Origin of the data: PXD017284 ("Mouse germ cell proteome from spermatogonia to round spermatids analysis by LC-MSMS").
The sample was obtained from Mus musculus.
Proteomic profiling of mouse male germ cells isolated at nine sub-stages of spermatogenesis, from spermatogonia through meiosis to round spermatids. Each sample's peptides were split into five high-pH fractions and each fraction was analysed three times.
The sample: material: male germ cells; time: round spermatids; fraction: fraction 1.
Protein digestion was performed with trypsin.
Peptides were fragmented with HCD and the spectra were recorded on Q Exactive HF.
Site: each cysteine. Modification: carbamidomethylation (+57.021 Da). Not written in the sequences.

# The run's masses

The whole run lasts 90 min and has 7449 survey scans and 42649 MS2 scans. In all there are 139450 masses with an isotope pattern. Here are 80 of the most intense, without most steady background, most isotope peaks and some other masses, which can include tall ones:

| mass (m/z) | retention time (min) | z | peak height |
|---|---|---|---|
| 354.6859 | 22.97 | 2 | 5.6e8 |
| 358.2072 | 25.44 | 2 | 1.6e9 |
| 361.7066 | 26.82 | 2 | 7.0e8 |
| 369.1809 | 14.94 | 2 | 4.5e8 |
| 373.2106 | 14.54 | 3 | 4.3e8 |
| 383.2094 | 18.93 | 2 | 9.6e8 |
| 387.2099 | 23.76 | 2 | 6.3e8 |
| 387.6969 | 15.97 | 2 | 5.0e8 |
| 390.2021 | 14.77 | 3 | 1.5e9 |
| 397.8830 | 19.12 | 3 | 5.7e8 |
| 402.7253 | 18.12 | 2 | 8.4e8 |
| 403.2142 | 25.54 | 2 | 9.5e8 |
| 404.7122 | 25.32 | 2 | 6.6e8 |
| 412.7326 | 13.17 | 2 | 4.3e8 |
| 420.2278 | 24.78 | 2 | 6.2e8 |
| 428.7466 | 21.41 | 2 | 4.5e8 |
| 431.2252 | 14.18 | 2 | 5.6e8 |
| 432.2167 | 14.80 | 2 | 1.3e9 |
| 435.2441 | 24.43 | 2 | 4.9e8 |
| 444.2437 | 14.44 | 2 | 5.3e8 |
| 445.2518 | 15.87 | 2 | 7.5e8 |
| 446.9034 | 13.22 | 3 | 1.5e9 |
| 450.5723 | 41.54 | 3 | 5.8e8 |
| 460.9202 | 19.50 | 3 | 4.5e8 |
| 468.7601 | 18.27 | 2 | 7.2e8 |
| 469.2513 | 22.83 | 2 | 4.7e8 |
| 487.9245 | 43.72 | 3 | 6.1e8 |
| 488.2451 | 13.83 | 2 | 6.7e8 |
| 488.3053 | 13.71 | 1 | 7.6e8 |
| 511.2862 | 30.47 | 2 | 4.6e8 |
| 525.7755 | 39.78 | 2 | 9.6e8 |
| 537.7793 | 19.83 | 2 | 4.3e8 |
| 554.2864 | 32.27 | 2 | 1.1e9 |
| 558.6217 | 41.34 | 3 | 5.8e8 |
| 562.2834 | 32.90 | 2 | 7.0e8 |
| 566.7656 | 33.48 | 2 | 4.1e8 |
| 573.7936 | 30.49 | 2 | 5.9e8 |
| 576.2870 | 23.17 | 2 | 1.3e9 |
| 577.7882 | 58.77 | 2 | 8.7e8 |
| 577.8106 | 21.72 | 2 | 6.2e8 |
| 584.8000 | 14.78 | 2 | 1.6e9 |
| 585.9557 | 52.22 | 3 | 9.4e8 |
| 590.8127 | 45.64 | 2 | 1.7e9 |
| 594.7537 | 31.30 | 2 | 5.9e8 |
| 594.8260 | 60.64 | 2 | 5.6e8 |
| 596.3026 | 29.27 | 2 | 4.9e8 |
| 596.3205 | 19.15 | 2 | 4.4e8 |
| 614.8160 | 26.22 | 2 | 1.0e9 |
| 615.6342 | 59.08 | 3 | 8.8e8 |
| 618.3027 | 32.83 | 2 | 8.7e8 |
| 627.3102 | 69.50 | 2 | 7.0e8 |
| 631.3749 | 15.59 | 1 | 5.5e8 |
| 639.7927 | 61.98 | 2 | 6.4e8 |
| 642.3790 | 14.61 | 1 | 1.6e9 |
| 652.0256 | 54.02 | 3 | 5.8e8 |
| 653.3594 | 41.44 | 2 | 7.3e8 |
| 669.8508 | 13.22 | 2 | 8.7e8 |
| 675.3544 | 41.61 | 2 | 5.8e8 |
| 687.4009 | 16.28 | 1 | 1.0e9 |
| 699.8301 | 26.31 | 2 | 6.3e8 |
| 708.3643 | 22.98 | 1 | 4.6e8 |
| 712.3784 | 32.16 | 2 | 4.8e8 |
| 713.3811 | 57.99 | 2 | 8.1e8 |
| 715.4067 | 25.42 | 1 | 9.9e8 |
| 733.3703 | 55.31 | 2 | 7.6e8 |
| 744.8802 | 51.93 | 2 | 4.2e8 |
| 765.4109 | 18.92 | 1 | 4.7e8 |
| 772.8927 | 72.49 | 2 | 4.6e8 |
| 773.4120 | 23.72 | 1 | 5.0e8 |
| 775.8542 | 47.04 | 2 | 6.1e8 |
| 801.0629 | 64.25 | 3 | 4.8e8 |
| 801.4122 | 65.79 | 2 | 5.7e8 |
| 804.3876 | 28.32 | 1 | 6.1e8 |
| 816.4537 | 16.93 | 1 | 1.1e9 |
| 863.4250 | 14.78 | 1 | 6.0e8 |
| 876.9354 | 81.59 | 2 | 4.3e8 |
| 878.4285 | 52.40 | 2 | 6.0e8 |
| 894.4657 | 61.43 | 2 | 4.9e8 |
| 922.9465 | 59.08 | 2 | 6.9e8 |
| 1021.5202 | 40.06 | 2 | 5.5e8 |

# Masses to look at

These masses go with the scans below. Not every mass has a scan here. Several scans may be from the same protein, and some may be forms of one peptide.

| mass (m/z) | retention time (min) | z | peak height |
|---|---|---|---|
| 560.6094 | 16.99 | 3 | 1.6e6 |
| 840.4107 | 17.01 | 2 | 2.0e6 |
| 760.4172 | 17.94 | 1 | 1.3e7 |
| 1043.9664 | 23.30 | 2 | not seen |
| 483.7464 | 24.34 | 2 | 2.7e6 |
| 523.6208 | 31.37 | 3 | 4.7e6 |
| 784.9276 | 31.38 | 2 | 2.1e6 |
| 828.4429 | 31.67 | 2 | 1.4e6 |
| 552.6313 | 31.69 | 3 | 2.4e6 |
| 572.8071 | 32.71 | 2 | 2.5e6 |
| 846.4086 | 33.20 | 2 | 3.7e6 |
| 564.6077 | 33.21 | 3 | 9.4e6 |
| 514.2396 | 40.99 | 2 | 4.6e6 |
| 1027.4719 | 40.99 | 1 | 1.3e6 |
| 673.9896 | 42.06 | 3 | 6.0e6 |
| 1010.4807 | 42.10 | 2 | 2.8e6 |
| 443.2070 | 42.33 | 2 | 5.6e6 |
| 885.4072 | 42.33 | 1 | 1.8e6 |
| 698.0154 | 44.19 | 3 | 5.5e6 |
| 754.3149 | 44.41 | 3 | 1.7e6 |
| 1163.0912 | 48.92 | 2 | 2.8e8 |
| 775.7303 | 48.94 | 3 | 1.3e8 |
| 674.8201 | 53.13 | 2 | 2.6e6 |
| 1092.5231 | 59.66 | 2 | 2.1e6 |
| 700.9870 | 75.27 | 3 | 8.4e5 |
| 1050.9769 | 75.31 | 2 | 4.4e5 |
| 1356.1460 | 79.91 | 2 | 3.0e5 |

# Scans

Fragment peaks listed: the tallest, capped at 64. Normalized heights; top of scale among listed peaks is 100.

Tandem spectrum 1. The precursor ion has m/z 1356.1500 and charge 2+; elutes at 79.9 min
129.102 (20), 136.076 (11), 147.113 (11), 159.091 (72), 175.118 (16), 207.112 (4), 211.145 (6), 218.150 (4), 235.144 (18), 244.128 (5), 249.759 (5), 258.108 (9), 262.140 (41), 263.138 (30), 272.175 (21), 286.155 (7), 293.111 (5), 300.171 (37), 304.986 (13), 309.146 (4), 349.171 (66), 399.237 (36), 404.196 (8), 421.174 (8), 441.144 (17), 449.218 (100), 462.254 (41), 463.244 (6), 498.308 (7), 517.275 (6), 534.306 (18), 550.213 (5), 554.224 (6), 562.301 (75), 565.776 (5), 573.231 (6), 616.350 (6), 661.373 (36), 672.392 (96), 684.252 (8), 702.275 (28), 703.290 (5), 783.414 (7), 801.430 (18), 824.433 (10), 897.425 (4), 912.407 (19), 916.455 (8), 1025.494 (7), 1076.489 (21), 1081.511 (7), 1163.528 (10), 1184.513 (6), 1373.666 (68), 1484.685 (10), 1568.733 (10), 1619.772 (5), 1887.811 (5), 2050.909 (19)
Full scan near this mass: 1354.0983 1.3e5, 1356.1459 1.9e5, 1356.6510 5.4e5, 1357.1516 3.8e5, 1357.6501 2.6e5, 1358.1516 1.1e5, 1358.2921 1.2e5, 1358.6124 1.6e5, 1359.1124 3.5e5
Fragment ions: y1-H2O at 129.102, imm Y at 136.076, y1 at 147.113, imm W at 159.091, internal PL at 211.145, a2 at 235.144, y2-H2O at 244.128, internal EQ at 258.108, y2 at 262.140, b2 at 263.138, internal WL-CO at 272.175, internal VW at 286.155, internal YE at 293.111, internal WL at 300.171, y3 at 349.171, internal VWL at 399.237, internal YEQ at 421.174, b3 at 449.218, y4 at 462.254, internal VWLV at 498.308, a4 at 534.306, internal YEQE at 550.213, b4 at 562.301, internal PLSCD at 573.231, b5 at 661.373, y6 at 672.392, internal PLSCDE at 702.275, y7-H2O at 783.414, y7 at 801.430, b6 at 824.433, y8 at 916.455, y9 at 1076.489, y10 at 1163.528, y12 at 1373.666, y13-NH3 at 1484.685, y17 at 2050.909
Call: YVWLVYEQEQPLSCDEPILSN[Deamidated]K 98%
From: Phosphatidylethanolamine-binding protein 1 (Pebp1, P70296)

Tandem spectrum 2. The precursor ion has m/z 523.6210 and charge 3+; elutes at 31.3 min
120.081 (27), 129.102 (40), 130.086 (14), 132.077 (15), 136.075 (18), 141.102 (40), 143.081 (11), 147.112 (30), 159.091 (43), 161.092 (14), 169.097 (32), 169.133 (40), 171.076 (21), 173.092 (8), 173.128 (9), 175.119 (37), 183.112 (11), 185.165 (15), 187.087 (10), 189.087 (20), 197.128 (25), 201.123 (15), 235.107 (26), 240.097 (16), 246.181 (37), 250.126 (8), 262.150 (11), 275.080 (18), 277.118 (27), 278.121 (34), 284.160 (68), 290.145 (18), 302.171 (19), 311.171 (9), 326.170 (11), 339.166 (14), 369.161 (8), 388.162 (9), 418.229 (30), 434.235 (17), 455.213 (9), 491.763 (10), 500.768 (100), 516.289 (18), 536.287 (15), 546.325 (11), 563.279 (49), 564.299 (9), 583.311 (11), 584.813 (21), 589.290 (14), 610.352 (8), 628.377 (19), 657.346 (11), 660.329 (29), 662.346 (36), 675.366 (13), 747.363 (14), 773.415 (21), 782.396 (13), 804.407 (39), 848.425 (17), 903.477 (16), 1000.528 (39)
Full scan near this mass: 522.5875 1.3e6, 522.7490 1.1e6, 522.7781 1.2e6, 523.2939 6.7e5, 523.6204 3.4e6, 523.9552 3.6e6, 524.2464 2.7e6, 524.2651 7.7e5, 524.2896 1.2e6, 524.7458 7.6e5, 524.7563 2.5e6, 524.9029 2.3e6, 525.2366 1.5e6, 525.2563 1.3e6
Fragment ions: y1-H2O at 129.102, y1-NH3 at 130.086, y1 at 147.112, y3++ at 161.092, b2-H2O at 171.076, b2 at 189.087, b3-H2O at 284.160, b3 at 302.171, internal PVE at 326.170, y4 at 418.229, internal PVEE at 455.213, y9-H2O++ at 491.763, y9++ at 500.768, y10++ at 536.287, y5 at 546.325, internal PVEEK at 583.311, y11++ at 584.813, y6 at 675.366, y7 at 804.407, y8 at 903.477, y9 at 1000.528
Call: STLVPAPVEEKPSSK 99%
From: H1.6 linker histone, cluster member (H1f6, I7HFT9)

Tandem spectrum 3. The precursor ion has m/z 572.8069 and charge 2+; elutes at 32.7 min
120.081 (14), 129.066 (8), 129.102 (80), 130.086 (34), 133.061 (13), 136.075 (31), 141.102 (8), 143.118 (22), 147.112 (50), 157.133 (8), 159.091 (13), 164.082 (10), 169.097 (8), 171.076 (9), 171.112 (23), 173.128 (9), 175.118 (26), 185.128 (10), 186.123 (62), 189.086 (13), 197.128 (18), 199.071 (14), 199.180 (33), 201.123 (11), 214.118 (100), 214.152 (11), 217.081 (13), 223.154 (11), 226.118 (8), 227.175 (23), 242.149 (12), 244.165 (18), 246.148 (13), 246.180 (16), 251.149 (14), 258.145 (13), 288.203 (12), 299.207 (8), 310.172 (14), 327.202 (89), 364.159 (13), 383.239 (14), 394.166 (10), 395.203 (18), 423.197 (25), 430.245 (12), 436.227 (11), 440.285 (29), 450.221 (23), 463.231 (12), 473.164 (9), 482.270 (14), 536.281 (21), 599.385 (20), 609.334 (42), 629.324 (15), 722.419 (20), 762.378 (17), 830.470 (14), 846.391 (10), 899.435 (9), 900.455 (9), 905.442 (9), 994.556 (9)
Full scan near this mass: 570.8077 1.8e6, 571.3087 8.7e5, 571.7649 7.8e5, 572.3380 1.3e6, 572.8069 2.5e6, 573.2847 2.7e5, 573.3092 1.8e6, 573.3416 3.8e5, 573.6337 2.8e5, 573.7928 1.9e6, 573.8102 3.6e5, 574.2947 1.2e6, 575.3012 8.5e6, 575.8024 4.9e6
Fragment ions: y1-H2O at 129.102, y1-NH3 at 130.086, y1 at 147.112, y2 at 246.180, a3 at 258.145, internal PEH at 364.159, y3 at 383.239, a4 at 395.203, b4 at 423.197, y7++ at 430.245, b8++ at 450.221, internal PEHV at 463.231, b5 at 536.281, y5 at 609.334, y6 at 722.419, b7 at 762.378, b8 at 899.435
Call: N[Deamidated]GLHLPEHVK 98%
From: Neurolysin, mitochondrial (Nln, Q91YP2)

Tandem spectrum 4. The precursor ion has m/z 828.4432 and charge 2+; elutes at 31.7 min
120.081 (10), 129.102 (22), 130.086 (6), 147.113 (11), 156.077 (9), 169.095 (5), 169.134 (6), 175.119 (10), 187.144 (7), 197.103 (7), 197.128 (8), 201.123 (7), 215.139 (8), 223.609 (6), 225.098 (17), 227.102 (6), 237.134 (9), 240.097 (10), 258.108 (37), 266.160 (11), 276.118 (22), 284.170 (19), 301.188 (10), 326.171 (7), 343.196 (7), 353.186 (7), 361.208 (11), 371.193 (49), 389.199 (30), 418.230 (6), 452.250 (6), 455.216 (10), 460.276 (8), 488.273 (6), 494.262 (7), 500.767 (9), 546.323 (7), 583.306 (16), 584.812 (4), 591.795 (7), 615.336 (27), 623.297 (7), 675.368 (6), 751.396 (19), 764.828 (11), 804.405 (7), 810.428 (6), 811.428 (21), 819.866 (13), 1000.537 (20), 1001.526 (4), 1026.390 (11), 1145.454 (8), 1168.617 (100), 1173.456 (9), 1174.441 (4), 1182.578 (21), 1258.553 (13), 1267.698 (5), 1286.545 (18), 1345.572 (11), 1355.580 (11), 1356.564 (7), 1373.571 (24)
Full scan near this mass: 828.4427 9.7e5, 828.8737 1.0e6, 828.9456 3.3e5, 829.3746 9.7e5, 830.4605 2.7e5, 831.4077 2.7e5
Compared with scan 2, the neutral mass is about 87.03 Da heavier. Recurring here: scan 2's y1, y4, y5, y6, y7, y9, y9++ and y11++. Moved by the same mass: that scan's b2 to 276.118 (b3 here), b3 to 389.199 (b4 here).
Fragment ions: y1-H2O at 129.102, y1-NH3 at 130.086, y1 at 147.113, b3-H2O at 258.108, b3 at 276.118, internal PVE at 326.171, a4 at 361.208, b4-H2O at 371.193, b4 at 389.199, y4 at 418.230, y8++ at 452.250, a5 at 460.276, b5 at 488.273, internal PAPVE at 494.262, y9++ at 500.767, y5 at 546.323, internal PVEEK at 583.306, y11++ at 584.812, internal PAPVEE at 623.297, y6 at 675.368, y7 at 804.405, y9 at 1000.537, y11 at 1168.617, y12 at 1267.698
Call: SSTLVPAPVEEKPSSK 99%
From: H1.6 linker histone, cluster member (H1f6, I7HFT9)

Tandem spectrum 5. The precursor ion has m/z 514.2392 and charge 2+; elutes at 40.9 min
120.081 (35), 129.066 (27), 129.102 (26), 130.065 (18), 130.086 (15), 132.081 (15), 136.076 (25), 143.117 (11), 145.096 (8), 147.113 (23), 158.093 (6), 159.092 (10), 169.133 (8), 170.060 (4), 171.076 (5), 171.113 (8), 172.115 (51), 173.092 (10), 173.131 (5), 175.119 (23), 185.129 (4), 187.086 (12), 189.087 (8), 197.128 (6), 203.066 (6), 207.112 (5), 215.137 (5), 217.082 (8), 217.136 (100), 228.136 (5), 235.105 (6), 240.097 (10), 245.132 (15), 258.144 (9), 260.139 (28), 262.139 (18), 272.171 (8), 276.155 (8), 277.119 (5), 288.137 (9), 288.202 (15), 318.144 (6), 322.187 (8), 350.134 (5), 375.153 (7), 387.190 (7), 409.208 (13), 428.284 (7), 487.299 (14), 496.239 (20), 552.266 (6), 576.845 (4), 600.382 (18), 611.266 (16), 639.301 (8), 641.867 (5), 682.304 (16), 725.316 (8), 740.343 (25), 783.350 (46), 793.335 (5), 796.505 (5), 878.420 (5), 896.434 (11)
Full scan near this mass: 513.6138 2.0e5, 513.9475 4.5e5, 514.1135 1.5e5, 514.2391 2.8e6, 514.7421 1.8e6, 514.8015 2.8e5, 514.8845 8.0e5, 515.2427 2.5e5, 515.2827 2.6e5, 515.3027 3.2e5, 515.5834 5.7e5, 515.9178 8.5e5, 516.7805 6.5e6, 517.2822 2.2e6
Fragment ions: imm F at 120.081, y1-H2O at 129.102, y1-NH3 at 130.086, y1 at 147.113, a2 at 217.136, b2 at 245.132, y2 at 262.139, internal DSF at 350.134, internal TADS at 375.153, y3 at 409.208, y4 at 496.239, y5 at 611.266, y6 at 682.304, y7 at 783.350, y8-H2O at 878.420, y8 at 896.434
Call: MLTADSFDK 99%
From: tRNA (guanine(37)-N(1))-methyltransferase (Trmt5, Q9D0C4)

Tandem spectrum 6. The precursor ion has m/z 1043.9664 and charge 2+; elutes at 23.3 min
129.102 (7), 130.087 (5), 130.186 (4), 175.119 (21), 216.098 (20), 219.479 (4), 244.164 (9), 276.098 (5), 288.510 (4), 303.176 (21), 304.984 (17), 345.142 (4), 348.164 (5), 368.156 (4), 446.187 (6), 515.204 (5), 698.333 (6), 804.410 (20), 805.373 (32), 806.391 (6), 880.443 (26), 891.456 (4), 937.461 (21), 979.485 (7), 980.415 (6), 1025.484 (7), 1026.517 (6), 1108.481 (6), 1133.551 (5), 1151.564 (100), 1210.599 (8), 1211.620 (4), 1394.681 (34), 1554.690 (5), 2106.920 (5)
Fragment ions: y1-H2O at 129.102, y1-NH3 at 130.087, b2 at 216.098, y2 at 244.164, b3 at 345.142, internal HET at 368.156, b4 at 446.187, b5-H2O at 515.204, y6 at 698.333, y9-H2O at 937.461, y10-NH3 at 1025.484, y12 at 1210.599, y14 at 1394.681
Call: SQETSCPSPASSVASHETPK 90%
From: Synergin gamma (Synrg, Q5SV85)

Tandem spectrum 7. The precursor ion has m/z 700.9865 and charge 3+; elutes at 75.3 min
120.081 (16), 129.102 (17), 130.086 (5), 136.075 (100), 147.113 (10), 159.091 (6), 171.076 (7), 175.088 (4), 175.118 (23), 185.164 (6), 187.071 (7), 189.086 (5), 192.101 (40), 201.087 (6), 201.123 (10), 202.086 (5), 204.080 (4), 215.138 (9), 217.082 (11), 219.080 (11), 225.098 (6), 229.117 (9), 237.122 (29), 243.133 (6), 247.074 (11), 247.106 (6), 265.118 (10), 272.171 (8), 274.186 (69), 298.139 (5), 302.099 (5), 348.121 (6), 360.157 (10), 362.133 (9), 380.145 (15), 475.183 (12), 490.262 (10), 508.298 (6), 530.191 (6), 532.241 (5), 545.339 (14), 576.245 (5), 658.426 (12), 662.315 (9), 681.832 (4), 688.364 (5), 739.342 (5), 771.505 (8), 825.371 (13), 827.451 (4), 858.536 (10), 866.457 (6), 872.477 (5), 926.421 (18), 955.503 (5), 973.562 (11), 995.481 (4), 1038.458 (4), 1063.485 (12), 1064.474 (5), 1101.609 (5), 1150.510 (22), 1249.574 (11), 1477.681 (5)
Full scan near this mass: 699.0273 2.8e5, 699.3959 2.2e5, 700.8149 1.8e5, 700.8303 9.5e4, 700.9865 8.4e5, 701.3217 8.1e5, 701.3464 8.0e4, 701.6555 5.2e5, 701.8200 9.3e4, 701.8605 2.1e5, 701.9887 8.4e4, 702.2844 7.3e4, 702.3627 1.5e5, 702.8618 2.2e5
Fragment ions: imm Y at 136.075, y1 at 175.118, internal TD-CO at 189.086, internal LD-CO at 201.123, internal TD at 217.082, internal DM-CO at 219.080, internal SH at 225.098, internal LD at 229.117, a2 at 237.122, internal DM at 247.074, b2-H2O at 247.106, b2 at 265.118, y2 at 274.186, internal TDM at 348.121, internal DML at 360.157, b3-H2O at 362.133, b3 at 380.145, internal DMLD at 475.183, y4 at 490.262, y9++ at 532.241, y6 at 662.315, y12++ at 681.832, y13++ at 739.342, y7 at 825.371, y8 at 926.421, y9 at 1063.485, y10 at 1150.510, y11 at 1249.574, y13 at 1477.681
Call: YTDMLDIVSHTYGDTDVR 99%
From: Signal peptide peptidase-like 2C (Sppl2c, A2A6C4)

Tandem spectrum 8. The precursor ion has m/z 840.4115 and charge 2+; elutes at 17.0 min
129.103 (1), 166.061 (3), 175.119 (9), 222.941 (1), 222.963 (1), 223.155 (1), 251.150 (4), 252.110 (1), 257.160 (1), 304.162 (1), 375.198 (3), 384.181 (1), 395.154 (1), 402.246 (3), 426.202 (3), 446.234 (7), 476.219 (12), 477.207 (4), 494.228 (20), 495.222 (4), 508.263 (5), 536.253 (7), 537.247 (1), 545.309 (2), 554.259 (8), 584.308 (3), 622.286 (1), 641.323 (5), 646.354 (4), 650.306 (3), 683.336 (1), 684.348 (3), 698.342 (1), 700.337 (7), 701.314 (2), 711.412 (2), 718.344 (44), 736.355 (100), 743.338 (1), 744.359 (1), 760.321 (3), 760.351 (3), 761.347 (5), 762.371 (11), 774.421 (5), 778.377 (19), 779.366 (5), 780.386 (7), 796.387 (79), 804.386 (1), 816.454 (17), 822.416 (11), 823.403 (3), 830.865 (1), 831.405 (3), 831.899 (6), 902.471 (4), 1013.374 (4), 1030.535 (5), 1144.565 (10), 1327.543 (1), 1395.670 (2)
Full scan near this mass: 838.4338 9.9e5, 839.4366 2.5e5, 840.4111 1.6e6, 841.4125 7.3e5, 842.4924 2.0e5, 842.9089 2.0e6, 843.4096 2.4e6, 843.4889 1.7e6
Fragment ions: y1 at 175.119, y2 at 304.162, y3 at 375.198, y4 at 446.234, a7 at 508.263, b7 at 536.253, y5 at 545.309, y11++ at 641.323, y6 at 646.354, b8 at 650.306, y13++ at 698.342, b16-H2O++ at 744.359, b9-H2O at 760.351, b9-NH3 at 761.347, y7 at 774.421, precursor-H2O++ at 831.405, precursor-NH3++ at 831.899, y8 at 902.471, y9 at 1030.535, y10 at 1144.565, y13 at 1395.670
Call: GGGLGGHNQQQTVAAER 99%
From: Signal peptide peptidase-like 2C (Sppl2c, A2A6C4)

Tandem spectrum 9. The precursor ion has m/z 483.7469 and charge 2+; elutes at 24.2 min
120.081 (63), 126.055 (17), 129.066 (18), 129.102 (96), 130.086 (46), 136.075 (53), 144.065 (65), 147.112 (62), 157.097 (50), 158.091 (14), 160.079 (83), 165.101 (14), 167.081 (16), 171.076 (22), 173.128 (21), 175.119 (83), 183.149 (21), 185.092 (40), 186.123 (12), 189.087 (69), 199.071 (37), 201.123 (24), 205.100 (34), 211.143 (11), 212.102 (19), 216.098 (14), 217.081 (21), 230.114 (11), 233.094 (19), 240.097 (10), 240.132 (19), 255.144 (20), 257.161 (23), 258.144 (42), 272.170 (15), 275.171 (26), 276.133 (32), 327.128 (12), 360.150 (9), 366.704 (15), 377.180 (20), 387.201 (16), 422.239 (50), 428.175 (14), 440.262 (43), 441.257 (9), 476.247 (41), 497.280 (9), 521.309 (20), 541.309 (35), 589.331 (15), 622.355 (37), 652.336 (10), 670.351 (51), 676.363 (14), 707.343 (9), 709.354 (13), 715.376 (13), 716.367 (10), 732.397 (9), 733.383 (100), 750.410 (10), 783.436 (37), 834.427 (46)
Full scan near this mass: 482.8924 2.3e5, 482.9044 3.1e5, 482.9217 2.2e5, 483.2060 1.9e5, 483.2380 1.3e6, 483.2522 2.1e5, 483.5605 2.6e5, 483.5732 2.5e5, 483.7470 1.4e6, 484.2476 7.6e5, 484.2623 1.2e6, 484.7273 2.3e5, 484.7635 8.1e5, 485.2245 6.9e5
Fragment ions: imm F at 120.081, y1-H2O at 129.102, y1-NH3 at 130.086, y1 at 147.112, a2 at 189.087, b2-H2O at 199.071, b2 at 217.081, y2-H2O at 257.161, y2-NH3 at 258.144, y2 at 275.171, b3-H2O at 327.128, y6-H2O++ at 366.704, y3 at 422.239, b4-H2O at 428.175, internal QTVF at 476.247, y4 at 521.309, y5 at 622.355, y6-H2O at 732.397, y6-NH3 at 733.383, y6 at 750.410, y7-NH3 at 834.427
Call: DTQTVFQK 98%
From: IQ motif and ubiquitin-like domain-containing protein (Iqub, Q8CDK3)
Probably mixed in: SPLETPAPR (2+), giving y1 at 175.119, b2 at 185.092, y2 at 272.170, y4 at 440.262, y5 at 541.309, y6 at 670.351, y7 at 783.436

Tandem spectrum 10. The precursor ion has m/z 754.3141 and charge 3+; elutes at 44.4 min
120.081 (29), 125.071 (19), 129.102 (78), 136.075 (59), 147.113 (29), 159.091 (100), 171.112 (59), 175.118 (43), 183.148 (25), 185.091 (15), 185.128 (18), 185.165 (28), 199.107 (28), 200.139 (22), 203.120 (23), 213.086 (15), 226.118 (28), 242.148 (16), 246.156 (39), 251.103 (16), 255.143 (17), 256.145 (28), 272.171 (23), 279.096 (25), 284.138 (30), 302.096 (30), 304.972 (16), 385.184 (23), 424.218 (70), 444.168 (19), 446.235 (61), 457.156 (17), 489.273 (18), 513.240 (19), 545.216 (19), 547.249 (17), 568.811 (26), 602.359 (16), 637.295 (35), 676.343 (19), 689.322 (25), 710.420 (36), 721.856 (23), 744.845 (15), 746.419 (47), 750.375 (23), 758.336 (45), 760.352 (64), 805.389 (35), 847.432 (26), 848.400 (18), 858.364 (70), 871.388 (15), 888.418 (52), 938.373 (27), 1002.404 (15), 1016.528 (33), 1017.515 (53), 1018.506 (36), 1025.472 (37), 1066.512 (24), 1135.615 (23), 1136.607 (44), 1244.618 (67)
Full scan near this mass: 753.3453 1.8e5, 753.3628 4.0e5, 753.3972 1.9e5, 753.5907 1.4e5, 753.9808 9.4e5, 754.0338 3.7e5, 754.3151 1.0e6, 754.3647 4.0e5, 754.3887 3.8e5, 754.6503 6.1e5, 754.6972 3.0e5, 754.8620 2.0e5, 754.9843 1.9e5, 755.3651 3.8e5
Fragment ions: imm F at 120.081, imm W at 159.091, a2 at 171.112, y1 at 175.118, b2 at 199.107, y2-NH3 at 255.143, y2 at 272.171, b3 at 385.184, internal PWC at 444.168, y4 at 446.235, internal PDED at 457.156, y9++ at 513.240, b4 at 545.216, y6 at 689.322, y7 at 760.352, y15++ at 858.364, y8-NH3 at 871.388, y8 at 888.418, y16++ at 938.373, y9 at 1025.472
Call: TPWCPDEDSFHQAQDSSPR via the M+1 peak 99%
From: Signal peptide peptidase-like 2C (Sppl2c, A2A6C4)

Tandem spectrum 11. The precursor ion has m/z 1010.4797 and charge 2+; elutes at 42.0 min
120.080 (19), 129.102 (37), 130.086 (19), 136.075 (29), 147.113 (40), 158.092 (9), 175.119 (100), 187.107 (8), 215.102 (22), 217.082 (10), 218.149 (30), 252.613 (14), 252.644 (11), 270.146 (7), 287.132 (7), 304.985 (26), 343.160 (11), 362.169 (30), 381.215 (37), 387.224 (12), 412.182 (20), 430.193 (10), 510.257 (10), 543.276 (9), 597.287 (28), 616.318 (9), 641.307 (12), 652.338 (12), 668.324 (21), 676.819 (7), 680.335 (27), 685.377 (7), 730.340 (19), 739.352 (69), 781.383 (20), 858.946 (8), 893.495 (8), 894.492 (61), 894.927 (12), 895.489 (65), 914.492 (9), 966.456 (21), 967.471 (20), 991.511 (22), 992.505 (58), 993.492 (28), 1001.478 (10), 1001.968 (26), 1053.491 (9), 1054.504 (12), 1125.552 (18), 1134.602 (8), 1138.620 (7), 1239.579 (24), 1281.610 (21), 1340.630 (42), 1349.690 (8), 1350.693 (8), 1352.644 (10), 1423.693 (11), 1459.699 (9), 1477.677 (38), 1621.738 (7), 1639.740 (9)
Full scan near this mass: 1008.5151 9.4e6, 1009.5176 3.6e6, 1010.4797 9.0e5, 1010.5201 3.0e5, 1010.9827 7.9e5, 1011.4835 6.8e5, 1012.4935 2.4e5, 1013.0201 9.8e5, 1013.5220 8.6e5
Fragment ions: y1-H2O at 129.102, y1-NH3 at 130.086, imm Y at 136.075, y1 at 147.113, a2 at 187.107, b2 at 215.102, internal SE at 217.082, y2 at 218.149, internal TNA at 287.132, b3 at 343.160, y3 at 381.215, b4-H2O at 412.182, b4 at 430.193, y4 at 510.257, b5 at 543.276, y5 at 597.287, b12++ at 641.307, a6 at 652.338, y6 at 668.324, b13++ at 676.819, b6 at 680.335, y14-H2O++ at 730.340, y7 at 739.352, b7 at 781.383, y17-NH3++ at 894.927, b9 at 966.456, y9 at 967.471, precursor-H2O++ at 1001.478, precursor-NH3++ at 1001.968, b10 at 1053.491, y10 at 1054.504, y11 at 1125.552, y12 at 1239.579, b12 at 1281.610, y13 at 1340.630, b13 at 1352.644, b14 at 1423.693, y14-H2O at 1459.699, y14 at 1477.677, b16-H2O at 1621.738, b16 at 1639.740
Call: VDQSLHTNASLDAASEYAK 99%
From: Neurolysin, mitochondrial (Nln, Q91YP2)

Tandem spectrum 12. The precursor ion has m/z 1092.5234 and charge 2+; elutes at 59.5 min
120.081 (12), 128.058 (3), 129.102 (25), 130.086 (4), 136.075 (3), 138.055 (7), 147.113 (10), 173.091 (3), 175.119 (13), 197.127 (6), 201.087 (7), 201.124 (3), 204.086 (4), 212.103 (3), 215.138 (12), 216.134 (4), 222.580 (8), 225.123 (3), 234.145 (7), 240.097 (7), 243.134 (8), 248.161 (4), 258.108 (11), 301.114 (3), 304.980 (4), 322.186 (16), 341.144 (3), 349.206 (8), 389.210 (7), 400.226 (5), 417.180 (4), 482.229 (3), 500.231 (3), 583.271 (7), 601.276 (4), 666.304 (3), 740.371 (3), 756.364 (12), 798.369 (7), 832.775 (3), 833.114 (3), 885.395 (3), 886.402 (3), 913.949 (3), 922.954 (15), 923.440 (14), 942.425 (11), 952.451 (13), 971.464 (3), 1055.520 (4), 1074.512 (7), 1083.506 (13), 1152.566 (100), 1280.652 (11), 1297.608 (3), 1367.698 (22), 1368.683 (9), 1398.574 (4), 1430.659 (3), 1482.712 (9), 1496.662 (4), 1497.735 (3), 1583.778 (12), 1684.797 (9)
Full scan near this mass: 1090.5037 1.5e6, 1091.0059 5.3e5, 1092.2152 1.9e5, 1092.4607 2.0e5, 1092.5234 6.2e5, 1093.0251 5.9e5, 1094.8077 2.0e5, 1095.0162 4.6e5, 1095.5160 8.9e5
Fragment ions: imm F at 120.081, internal AE-CO at 173.091, y1 at 175.119, internal AE at 201.087, a2 at 215.138, internal SK at 216.134, b2-H2O at 225.123, internal EQ-H2O at 240.097, b2 at 243.134, internal EQ at 258.108, y2 at 322.186, b4-H2O at 482.229, b4 at 500.231, b5-H2O at 583.271, b5 at 601.276, y6 at 756.364, y7 at 885.395, y7 iso1 at 886.402, b17-NH3++ at 923.440, y8 at 942.425, y17++ at 971.464, y9 at 1055.520, precursor-H2O++ at 1083.506, y10 at 1152.566, y11 at 1280.652, y12 at 1367.698, y13 at 1482.712, b14-H2O at 1497.735, y14 at 1583.778, y15 at 1684.797
Call: ELEQTTDSKPLGESFAEFR 99%
From: Synergin gamma (Synrg, Q5SV85)

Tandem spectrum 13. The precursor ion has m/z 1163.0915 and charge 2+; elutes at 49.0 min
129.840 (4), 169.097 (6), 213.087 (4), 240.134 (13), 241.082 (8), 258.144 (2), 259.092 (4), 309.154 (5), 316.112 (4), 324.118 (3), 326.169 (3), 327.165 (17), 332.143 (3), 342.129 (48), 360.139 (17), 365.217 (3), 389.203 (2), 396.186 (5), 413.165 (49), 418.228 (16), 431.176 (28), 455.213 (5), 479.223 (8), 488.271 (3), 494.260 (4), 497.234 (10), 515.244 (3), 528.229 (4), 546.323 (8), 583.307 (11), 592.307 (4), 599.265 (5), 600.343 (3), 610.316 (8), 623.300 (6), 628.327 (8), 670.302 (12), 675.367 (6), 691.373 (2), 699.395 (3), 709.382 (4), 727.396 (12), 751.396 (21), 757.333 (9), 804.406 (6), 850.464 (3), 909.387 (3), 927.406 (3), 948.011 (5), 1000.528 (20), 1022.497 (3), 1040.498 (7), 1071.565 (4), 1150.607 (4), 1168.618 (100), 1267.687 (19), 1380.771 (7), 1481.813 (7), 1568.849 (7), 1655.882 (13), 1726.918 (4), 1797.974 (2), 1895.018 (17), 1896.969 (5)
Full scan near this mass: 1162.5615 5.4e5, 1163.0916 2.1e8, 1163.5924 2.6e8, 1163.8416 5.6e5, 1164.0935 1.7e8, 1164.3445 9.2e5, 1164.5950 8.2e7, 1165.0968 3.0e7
Against scan 4, the neutral mass is about 669.30 Da heavier. Recurring here: that scan's y4, y5, y6, y7, y9, y11 and y12.
Fragment ions: internal AP at 169.097, internal APA at 240.134, b2-H2O at 241.082, internal EK at 258.144, b2 at 259.092, internal PVE at 326.169, internal PAAS at 327.165, a3 at 332.143, b3-H2O at 342.129, b3 at 360.139, internal VPAP at 365.217, internal SSTL at 389.203, b4-H2O at 413.165, y4 at 418.228, b4 at 431.176, internal PVEE at 455.213, internal PAPVE at 494.260, internal PAASST at 515.244, b5 at 528.229, y5 at 546.323, internal PVEEK at 583.307, b6 at 599.265, internal PAPVEE at 623.300, b7 at 670.302, y6 at 675.367, b8 at 757.333, y7 at 804.406, b10-H2O at 927.406, y19++ at 948.011, y9 at 1000.528, y10 at 1071.565, y11-H2O at 1150.607, y11 at 1168.618, y12 at 1267.687, y13 at 1380.771, y14 at 1481.813, y15 at 1568.849, y16 at 1655.882, y17 at 1726.918, y19 at 1895.018
Call: [Acetyl]-SETAPAASSTLVPAPVEEKPSSK 99%
From: H1.6 linker histone, cluster member (H1f6, I7HFT9)

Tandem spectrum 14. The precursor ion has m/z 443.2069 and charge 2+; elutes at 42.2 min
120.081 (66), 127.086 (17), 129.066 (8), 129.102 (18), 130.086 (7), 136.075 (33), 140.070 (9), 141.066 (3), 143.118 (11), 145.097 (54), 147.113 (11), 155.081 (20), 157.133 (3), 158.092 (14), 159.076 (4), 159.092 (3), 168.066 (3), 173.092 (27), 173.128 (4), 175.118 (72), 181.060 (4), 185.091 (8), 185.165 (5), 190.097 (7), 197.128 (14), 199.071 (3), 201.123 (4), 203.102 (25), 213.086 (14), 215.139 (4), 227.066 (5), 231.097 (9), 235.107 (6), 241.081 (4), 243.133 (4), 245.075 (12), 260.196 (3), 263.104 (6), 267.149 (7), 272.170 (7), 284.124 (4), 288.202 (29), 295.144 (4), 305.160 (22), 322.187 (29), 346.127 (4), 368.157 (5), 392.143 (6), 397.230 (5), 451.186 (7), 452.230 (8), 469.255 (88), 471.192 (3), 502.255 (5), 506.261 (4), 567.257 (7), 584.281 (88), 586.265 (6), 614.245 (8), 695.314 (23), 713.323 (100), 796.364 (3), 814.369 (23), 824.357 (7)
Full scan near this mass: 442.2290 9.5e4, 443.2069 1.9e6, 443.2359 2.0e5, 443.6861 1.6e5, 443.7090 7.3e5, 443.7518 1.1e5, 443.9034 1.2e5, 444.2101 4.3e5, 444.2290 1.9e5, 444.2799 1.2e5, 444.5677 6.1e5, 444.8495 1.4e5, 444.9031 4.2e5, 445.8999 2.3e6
Fragment ions: imm F at 120.081, a2 at 145.097, b2-H2O at 155.081, y1-NH3 at 158.092, b2 at 173.092, y1 at 175.118, internal TE-CO at 203.102, internal TE-H2O at 213.086, internal ED-H2O at 227.066, internal TE at 231.097, internal DF-CO at 235.107, internal ED at 245.075, internal DF at 263.104, internal FF-CO at 267.149, b3-H2O at 284.124, internal FF at 295.144, y2-NH3 at 305.160, y2 at 322.187, internal TED at 346.127, internal EDF at 392.143, y3-NH3 at 452.230, y3 at 469.255, y4-NH3 at 567.257, y4 at 584.281, y5-H2O at 695.314, y5 at 713.323, y6-H2O at 796.364, y6 at 814.369
Call: ATEDFFR 99%
From: TFIIA-alpha and beta-like factor (Gtf2a1l, Q8R4I4)

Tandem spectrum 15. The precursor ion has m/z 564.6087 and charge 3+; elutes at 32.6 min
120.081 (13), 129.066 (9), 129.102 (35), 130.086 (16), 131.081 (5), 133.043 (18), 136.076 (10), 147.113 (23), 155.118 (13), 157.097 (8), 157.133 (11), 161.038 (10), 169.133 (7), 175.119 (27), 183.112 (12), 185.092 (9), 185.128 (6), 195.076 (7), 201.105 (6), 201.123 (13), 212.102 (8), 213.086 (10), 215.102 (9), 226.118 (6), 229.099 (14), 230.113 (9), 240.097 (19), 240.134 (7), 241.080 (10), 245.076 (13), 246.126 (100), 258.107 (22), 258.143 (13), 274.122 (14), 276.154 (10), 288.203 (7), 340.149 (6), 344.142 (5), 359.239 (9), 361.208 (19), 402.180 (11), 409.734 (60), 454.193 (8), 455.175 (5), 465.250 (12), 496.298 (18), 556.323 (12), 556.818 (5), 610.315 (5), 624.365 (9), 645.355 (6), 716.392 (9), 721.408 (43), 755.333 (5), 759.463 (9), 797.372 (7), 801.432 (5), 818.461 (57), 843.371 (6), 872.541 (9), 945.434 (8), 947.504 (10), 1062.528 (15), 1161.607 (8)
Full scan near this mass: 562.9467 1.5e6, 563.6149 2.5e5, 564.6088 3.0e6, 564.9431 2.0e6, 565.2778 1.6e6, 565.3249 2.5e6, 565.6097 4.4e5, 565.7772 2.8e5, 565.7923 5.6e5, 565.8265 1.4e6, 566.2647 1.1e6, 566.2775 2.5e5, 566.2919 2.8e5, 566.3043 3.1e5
Fragment ions: a1 at 133.043, internal AL-CO at 157.133, y1 at 175.119, internal AL at 185.128, internal VD at 215.102, internal PQ at 226.118, internal QE-CO at 230.113, internal QE-H2O at 240.097, internal DE at 245.076, a2 at 246.126, internal QE at 258.107, b2 at 274.122, y2 at 288.203, internal EVD at 344.142, y3 at 359.239, y6++ at 361.208, b3 at 402.180, y7++ at 409.734, y8-H2O++ at 465.250, y4 at 496.298, y6 at 721.408, y7-NH3 at 801.432, y7 at 818.461, y8 at 947.504, y9 at 1062.528, y10 at 1161.607
Call: CLQEVDEPPQHALR 99%
From: Phosphatidylethanolamine-binding protein 1 (Pebp1, P70296)

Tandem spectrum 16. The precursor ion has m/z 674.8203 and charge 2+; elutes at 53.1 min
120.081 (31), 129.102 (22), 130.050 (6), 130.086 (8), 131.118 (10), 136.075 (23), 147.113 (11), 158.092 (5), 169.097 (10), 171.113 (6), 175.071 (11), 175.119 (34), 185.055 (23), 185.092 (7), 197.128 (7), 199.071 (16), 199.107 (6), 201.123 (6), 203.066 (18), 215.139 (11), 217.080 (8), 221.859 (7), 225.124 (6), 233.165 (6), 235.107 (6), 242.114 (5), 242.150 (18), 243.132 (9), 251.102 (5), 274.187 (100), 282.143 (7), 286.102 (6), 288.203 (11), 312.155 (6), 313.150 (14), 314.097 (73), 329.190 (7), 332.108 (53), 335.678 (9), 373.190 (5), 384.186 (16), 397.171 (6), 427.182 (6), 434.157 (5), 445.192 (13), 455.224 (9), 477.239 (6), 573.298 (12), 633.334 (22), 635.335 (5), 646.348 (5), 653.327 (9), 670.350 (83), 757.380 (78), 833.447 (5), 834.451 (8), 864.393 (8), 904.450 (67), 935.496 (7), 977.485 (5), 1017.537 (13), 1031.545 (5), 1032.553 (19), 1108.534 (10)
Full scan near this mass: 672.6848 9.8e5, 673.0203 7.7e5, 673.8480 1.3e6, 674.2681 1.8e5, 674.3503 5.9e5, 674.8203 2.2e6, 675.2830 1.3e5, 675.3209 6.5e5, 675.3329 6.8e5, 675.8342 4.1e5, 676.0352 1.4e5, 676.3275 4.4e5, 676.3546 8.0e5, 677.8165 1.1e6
Fragment ions: imm F at 120.081, y1-NH3 at 158.092, a2 at 175.071, y1 at 175.119, b2-H2O at 185.055, internal SP at 185.092, internal SE-H2O at 199.071, b2 at 203.066, internal EL-CO at 215.139, internal SE at 217.080, internal EL-H2O at 225.124, internal FS at 235.107, internal EL at 243.132, y2 at 274.187, internal SPP at 282.143, b3-H2O at 314.097, b3 at 332.108, y6++ at 335.678, internal PPSD at 397.171, b4-H2O at 427.182, b4 at 445.192, y5 at 573.298, y6-NH3 at 653.327, y6 at 670.350, y7 at 757.380, y8 at 904.450, y9 at 1017.537
Call: DSELFSPPSDVR 99%
From: tRNA (guanine(37)-N(1))-methyltransferase (Trmt5, Q9D0C4)

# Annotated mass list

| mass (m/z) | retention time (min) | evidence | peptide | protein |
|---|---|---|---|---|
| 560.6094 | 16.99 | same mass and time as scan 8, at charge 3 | GGGLGGHNQQQTVAAER | Sppl2c |
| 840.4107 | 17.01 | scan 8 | GGGLGGHNQQQTVAAER | Sppl2c |
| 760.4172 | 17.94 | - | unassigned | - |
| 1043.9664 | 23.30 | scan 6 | SQETSCPSPASSVASHETPK | Synrg |
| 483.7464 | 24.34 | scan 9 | DTQTVFQK | Iqub |
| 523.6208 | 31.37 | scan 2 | STLVPAPVEEKPSSK | H1f6 |
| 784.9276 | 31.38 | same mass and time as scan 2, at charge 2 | STLVPAPVEEKPSSK | H1f6 |
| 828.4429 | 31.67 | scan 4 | SSTLVPAPVEEKPSSK | H1f6 |
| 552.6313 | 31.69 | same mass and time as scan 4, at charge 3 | SSTLVPAPVEEKPSSK | H1f6 |
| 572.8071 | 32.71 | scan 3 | N[Deamidated]GLHLPEHVK | Nln |
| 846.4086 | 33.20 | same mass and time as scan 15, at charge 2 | CLQEVDEPPQHALR | Pebp1 |
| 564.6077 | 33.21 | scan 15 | CLQEVDEPPQHALR | Pebp1 |
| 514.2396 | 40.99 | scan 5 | MLTADSFDK | Trmt5 |
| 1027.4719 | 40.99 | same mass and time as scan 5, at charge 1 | MLTADSFDK | Trmt5 |
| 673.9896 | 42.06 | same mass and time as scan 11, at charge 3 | VDQSLHTNASLDAASEYAK | Nln |
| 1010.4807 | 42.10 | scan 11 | VDQSLHTNASLDAASEYAK | Nln |
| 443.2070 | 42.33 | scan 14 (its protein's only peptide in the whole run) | ATEDFFR | Gtf2a1l (rests on one peptide) |
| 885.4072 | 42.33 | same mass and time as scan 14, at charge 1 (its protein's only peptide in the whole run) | ATEDFFR | Gtf2a1l (rests on one peptide) |
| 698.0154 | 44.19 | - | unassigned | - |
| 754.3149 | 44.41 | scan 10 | TPWCPDEDSFHQAQDSSPR via the M+1 peak | Sppl2c |
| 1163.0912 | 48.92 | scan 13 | [Acetyl]-SETAPAASSTLVPAPVEEKPSSK | H1f6 |
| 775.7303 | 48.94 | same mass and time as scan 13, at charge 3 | [Acetyl]-SETAPAASSTLVPAPVEEKPSSK | H1f6 |
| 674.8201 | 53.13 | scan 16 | DSELFSPPSDVR | Trmt5 |
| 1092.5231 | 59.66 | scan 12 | ELEQTTDSKPLGESFAEFR | Synrg |
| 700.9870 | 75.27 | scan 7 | YTDMLDIVSHTYGDTDVR | Sppl2c |
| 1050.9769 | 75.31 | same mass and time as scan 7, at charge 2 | YTDMLDIVSHTYGDTDVR | Sppl2c |
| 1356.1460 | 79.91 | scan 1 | YVWLVYEQEQPLSCDEPILSN[Deamidated]K | Pebp1 |

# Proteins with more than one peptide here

- Scans 1 and 15: 2 peptides of Phosphatidylethanolamine-binding protein 1 (Pebp1, P70296). These scans cover residues 13-26 and 120-141 of its 187 residues.
- Scans 2, 4 and 13: 3 peptides of H1.6 linker histone, cluster member (H1f6, I7HFT9). These scans cover residues 2-24 of its 209 residues.
- Scans 3 and 11: 2 peptides of Neurolysin, mitochondrial (Nln, Q91YP2). These scans cover residues 176-185 and 584-602 of its 704 residues.
- Scans 5 and 16: 2 peptides of tRNA (guanine(37)-N(1))-methyltransferase (Trmt5, Q9D0C4). These scans cover residues 62-73 and 138-146 of its 501 residues.
- Scans 6 and 12: 2 peptides of Synergin gamma (Synrg, Q5SV85). These scans cover residues 540-558 and 991-1010 of its 1306 residues.
- Scans 7, 8 and 10: 3 peptides of Signal peptide peptidase-like 2C (Sppl2c, A2A6C4). These scans cover residues 73-91, 161-178 and 227-243 of its 690 residues.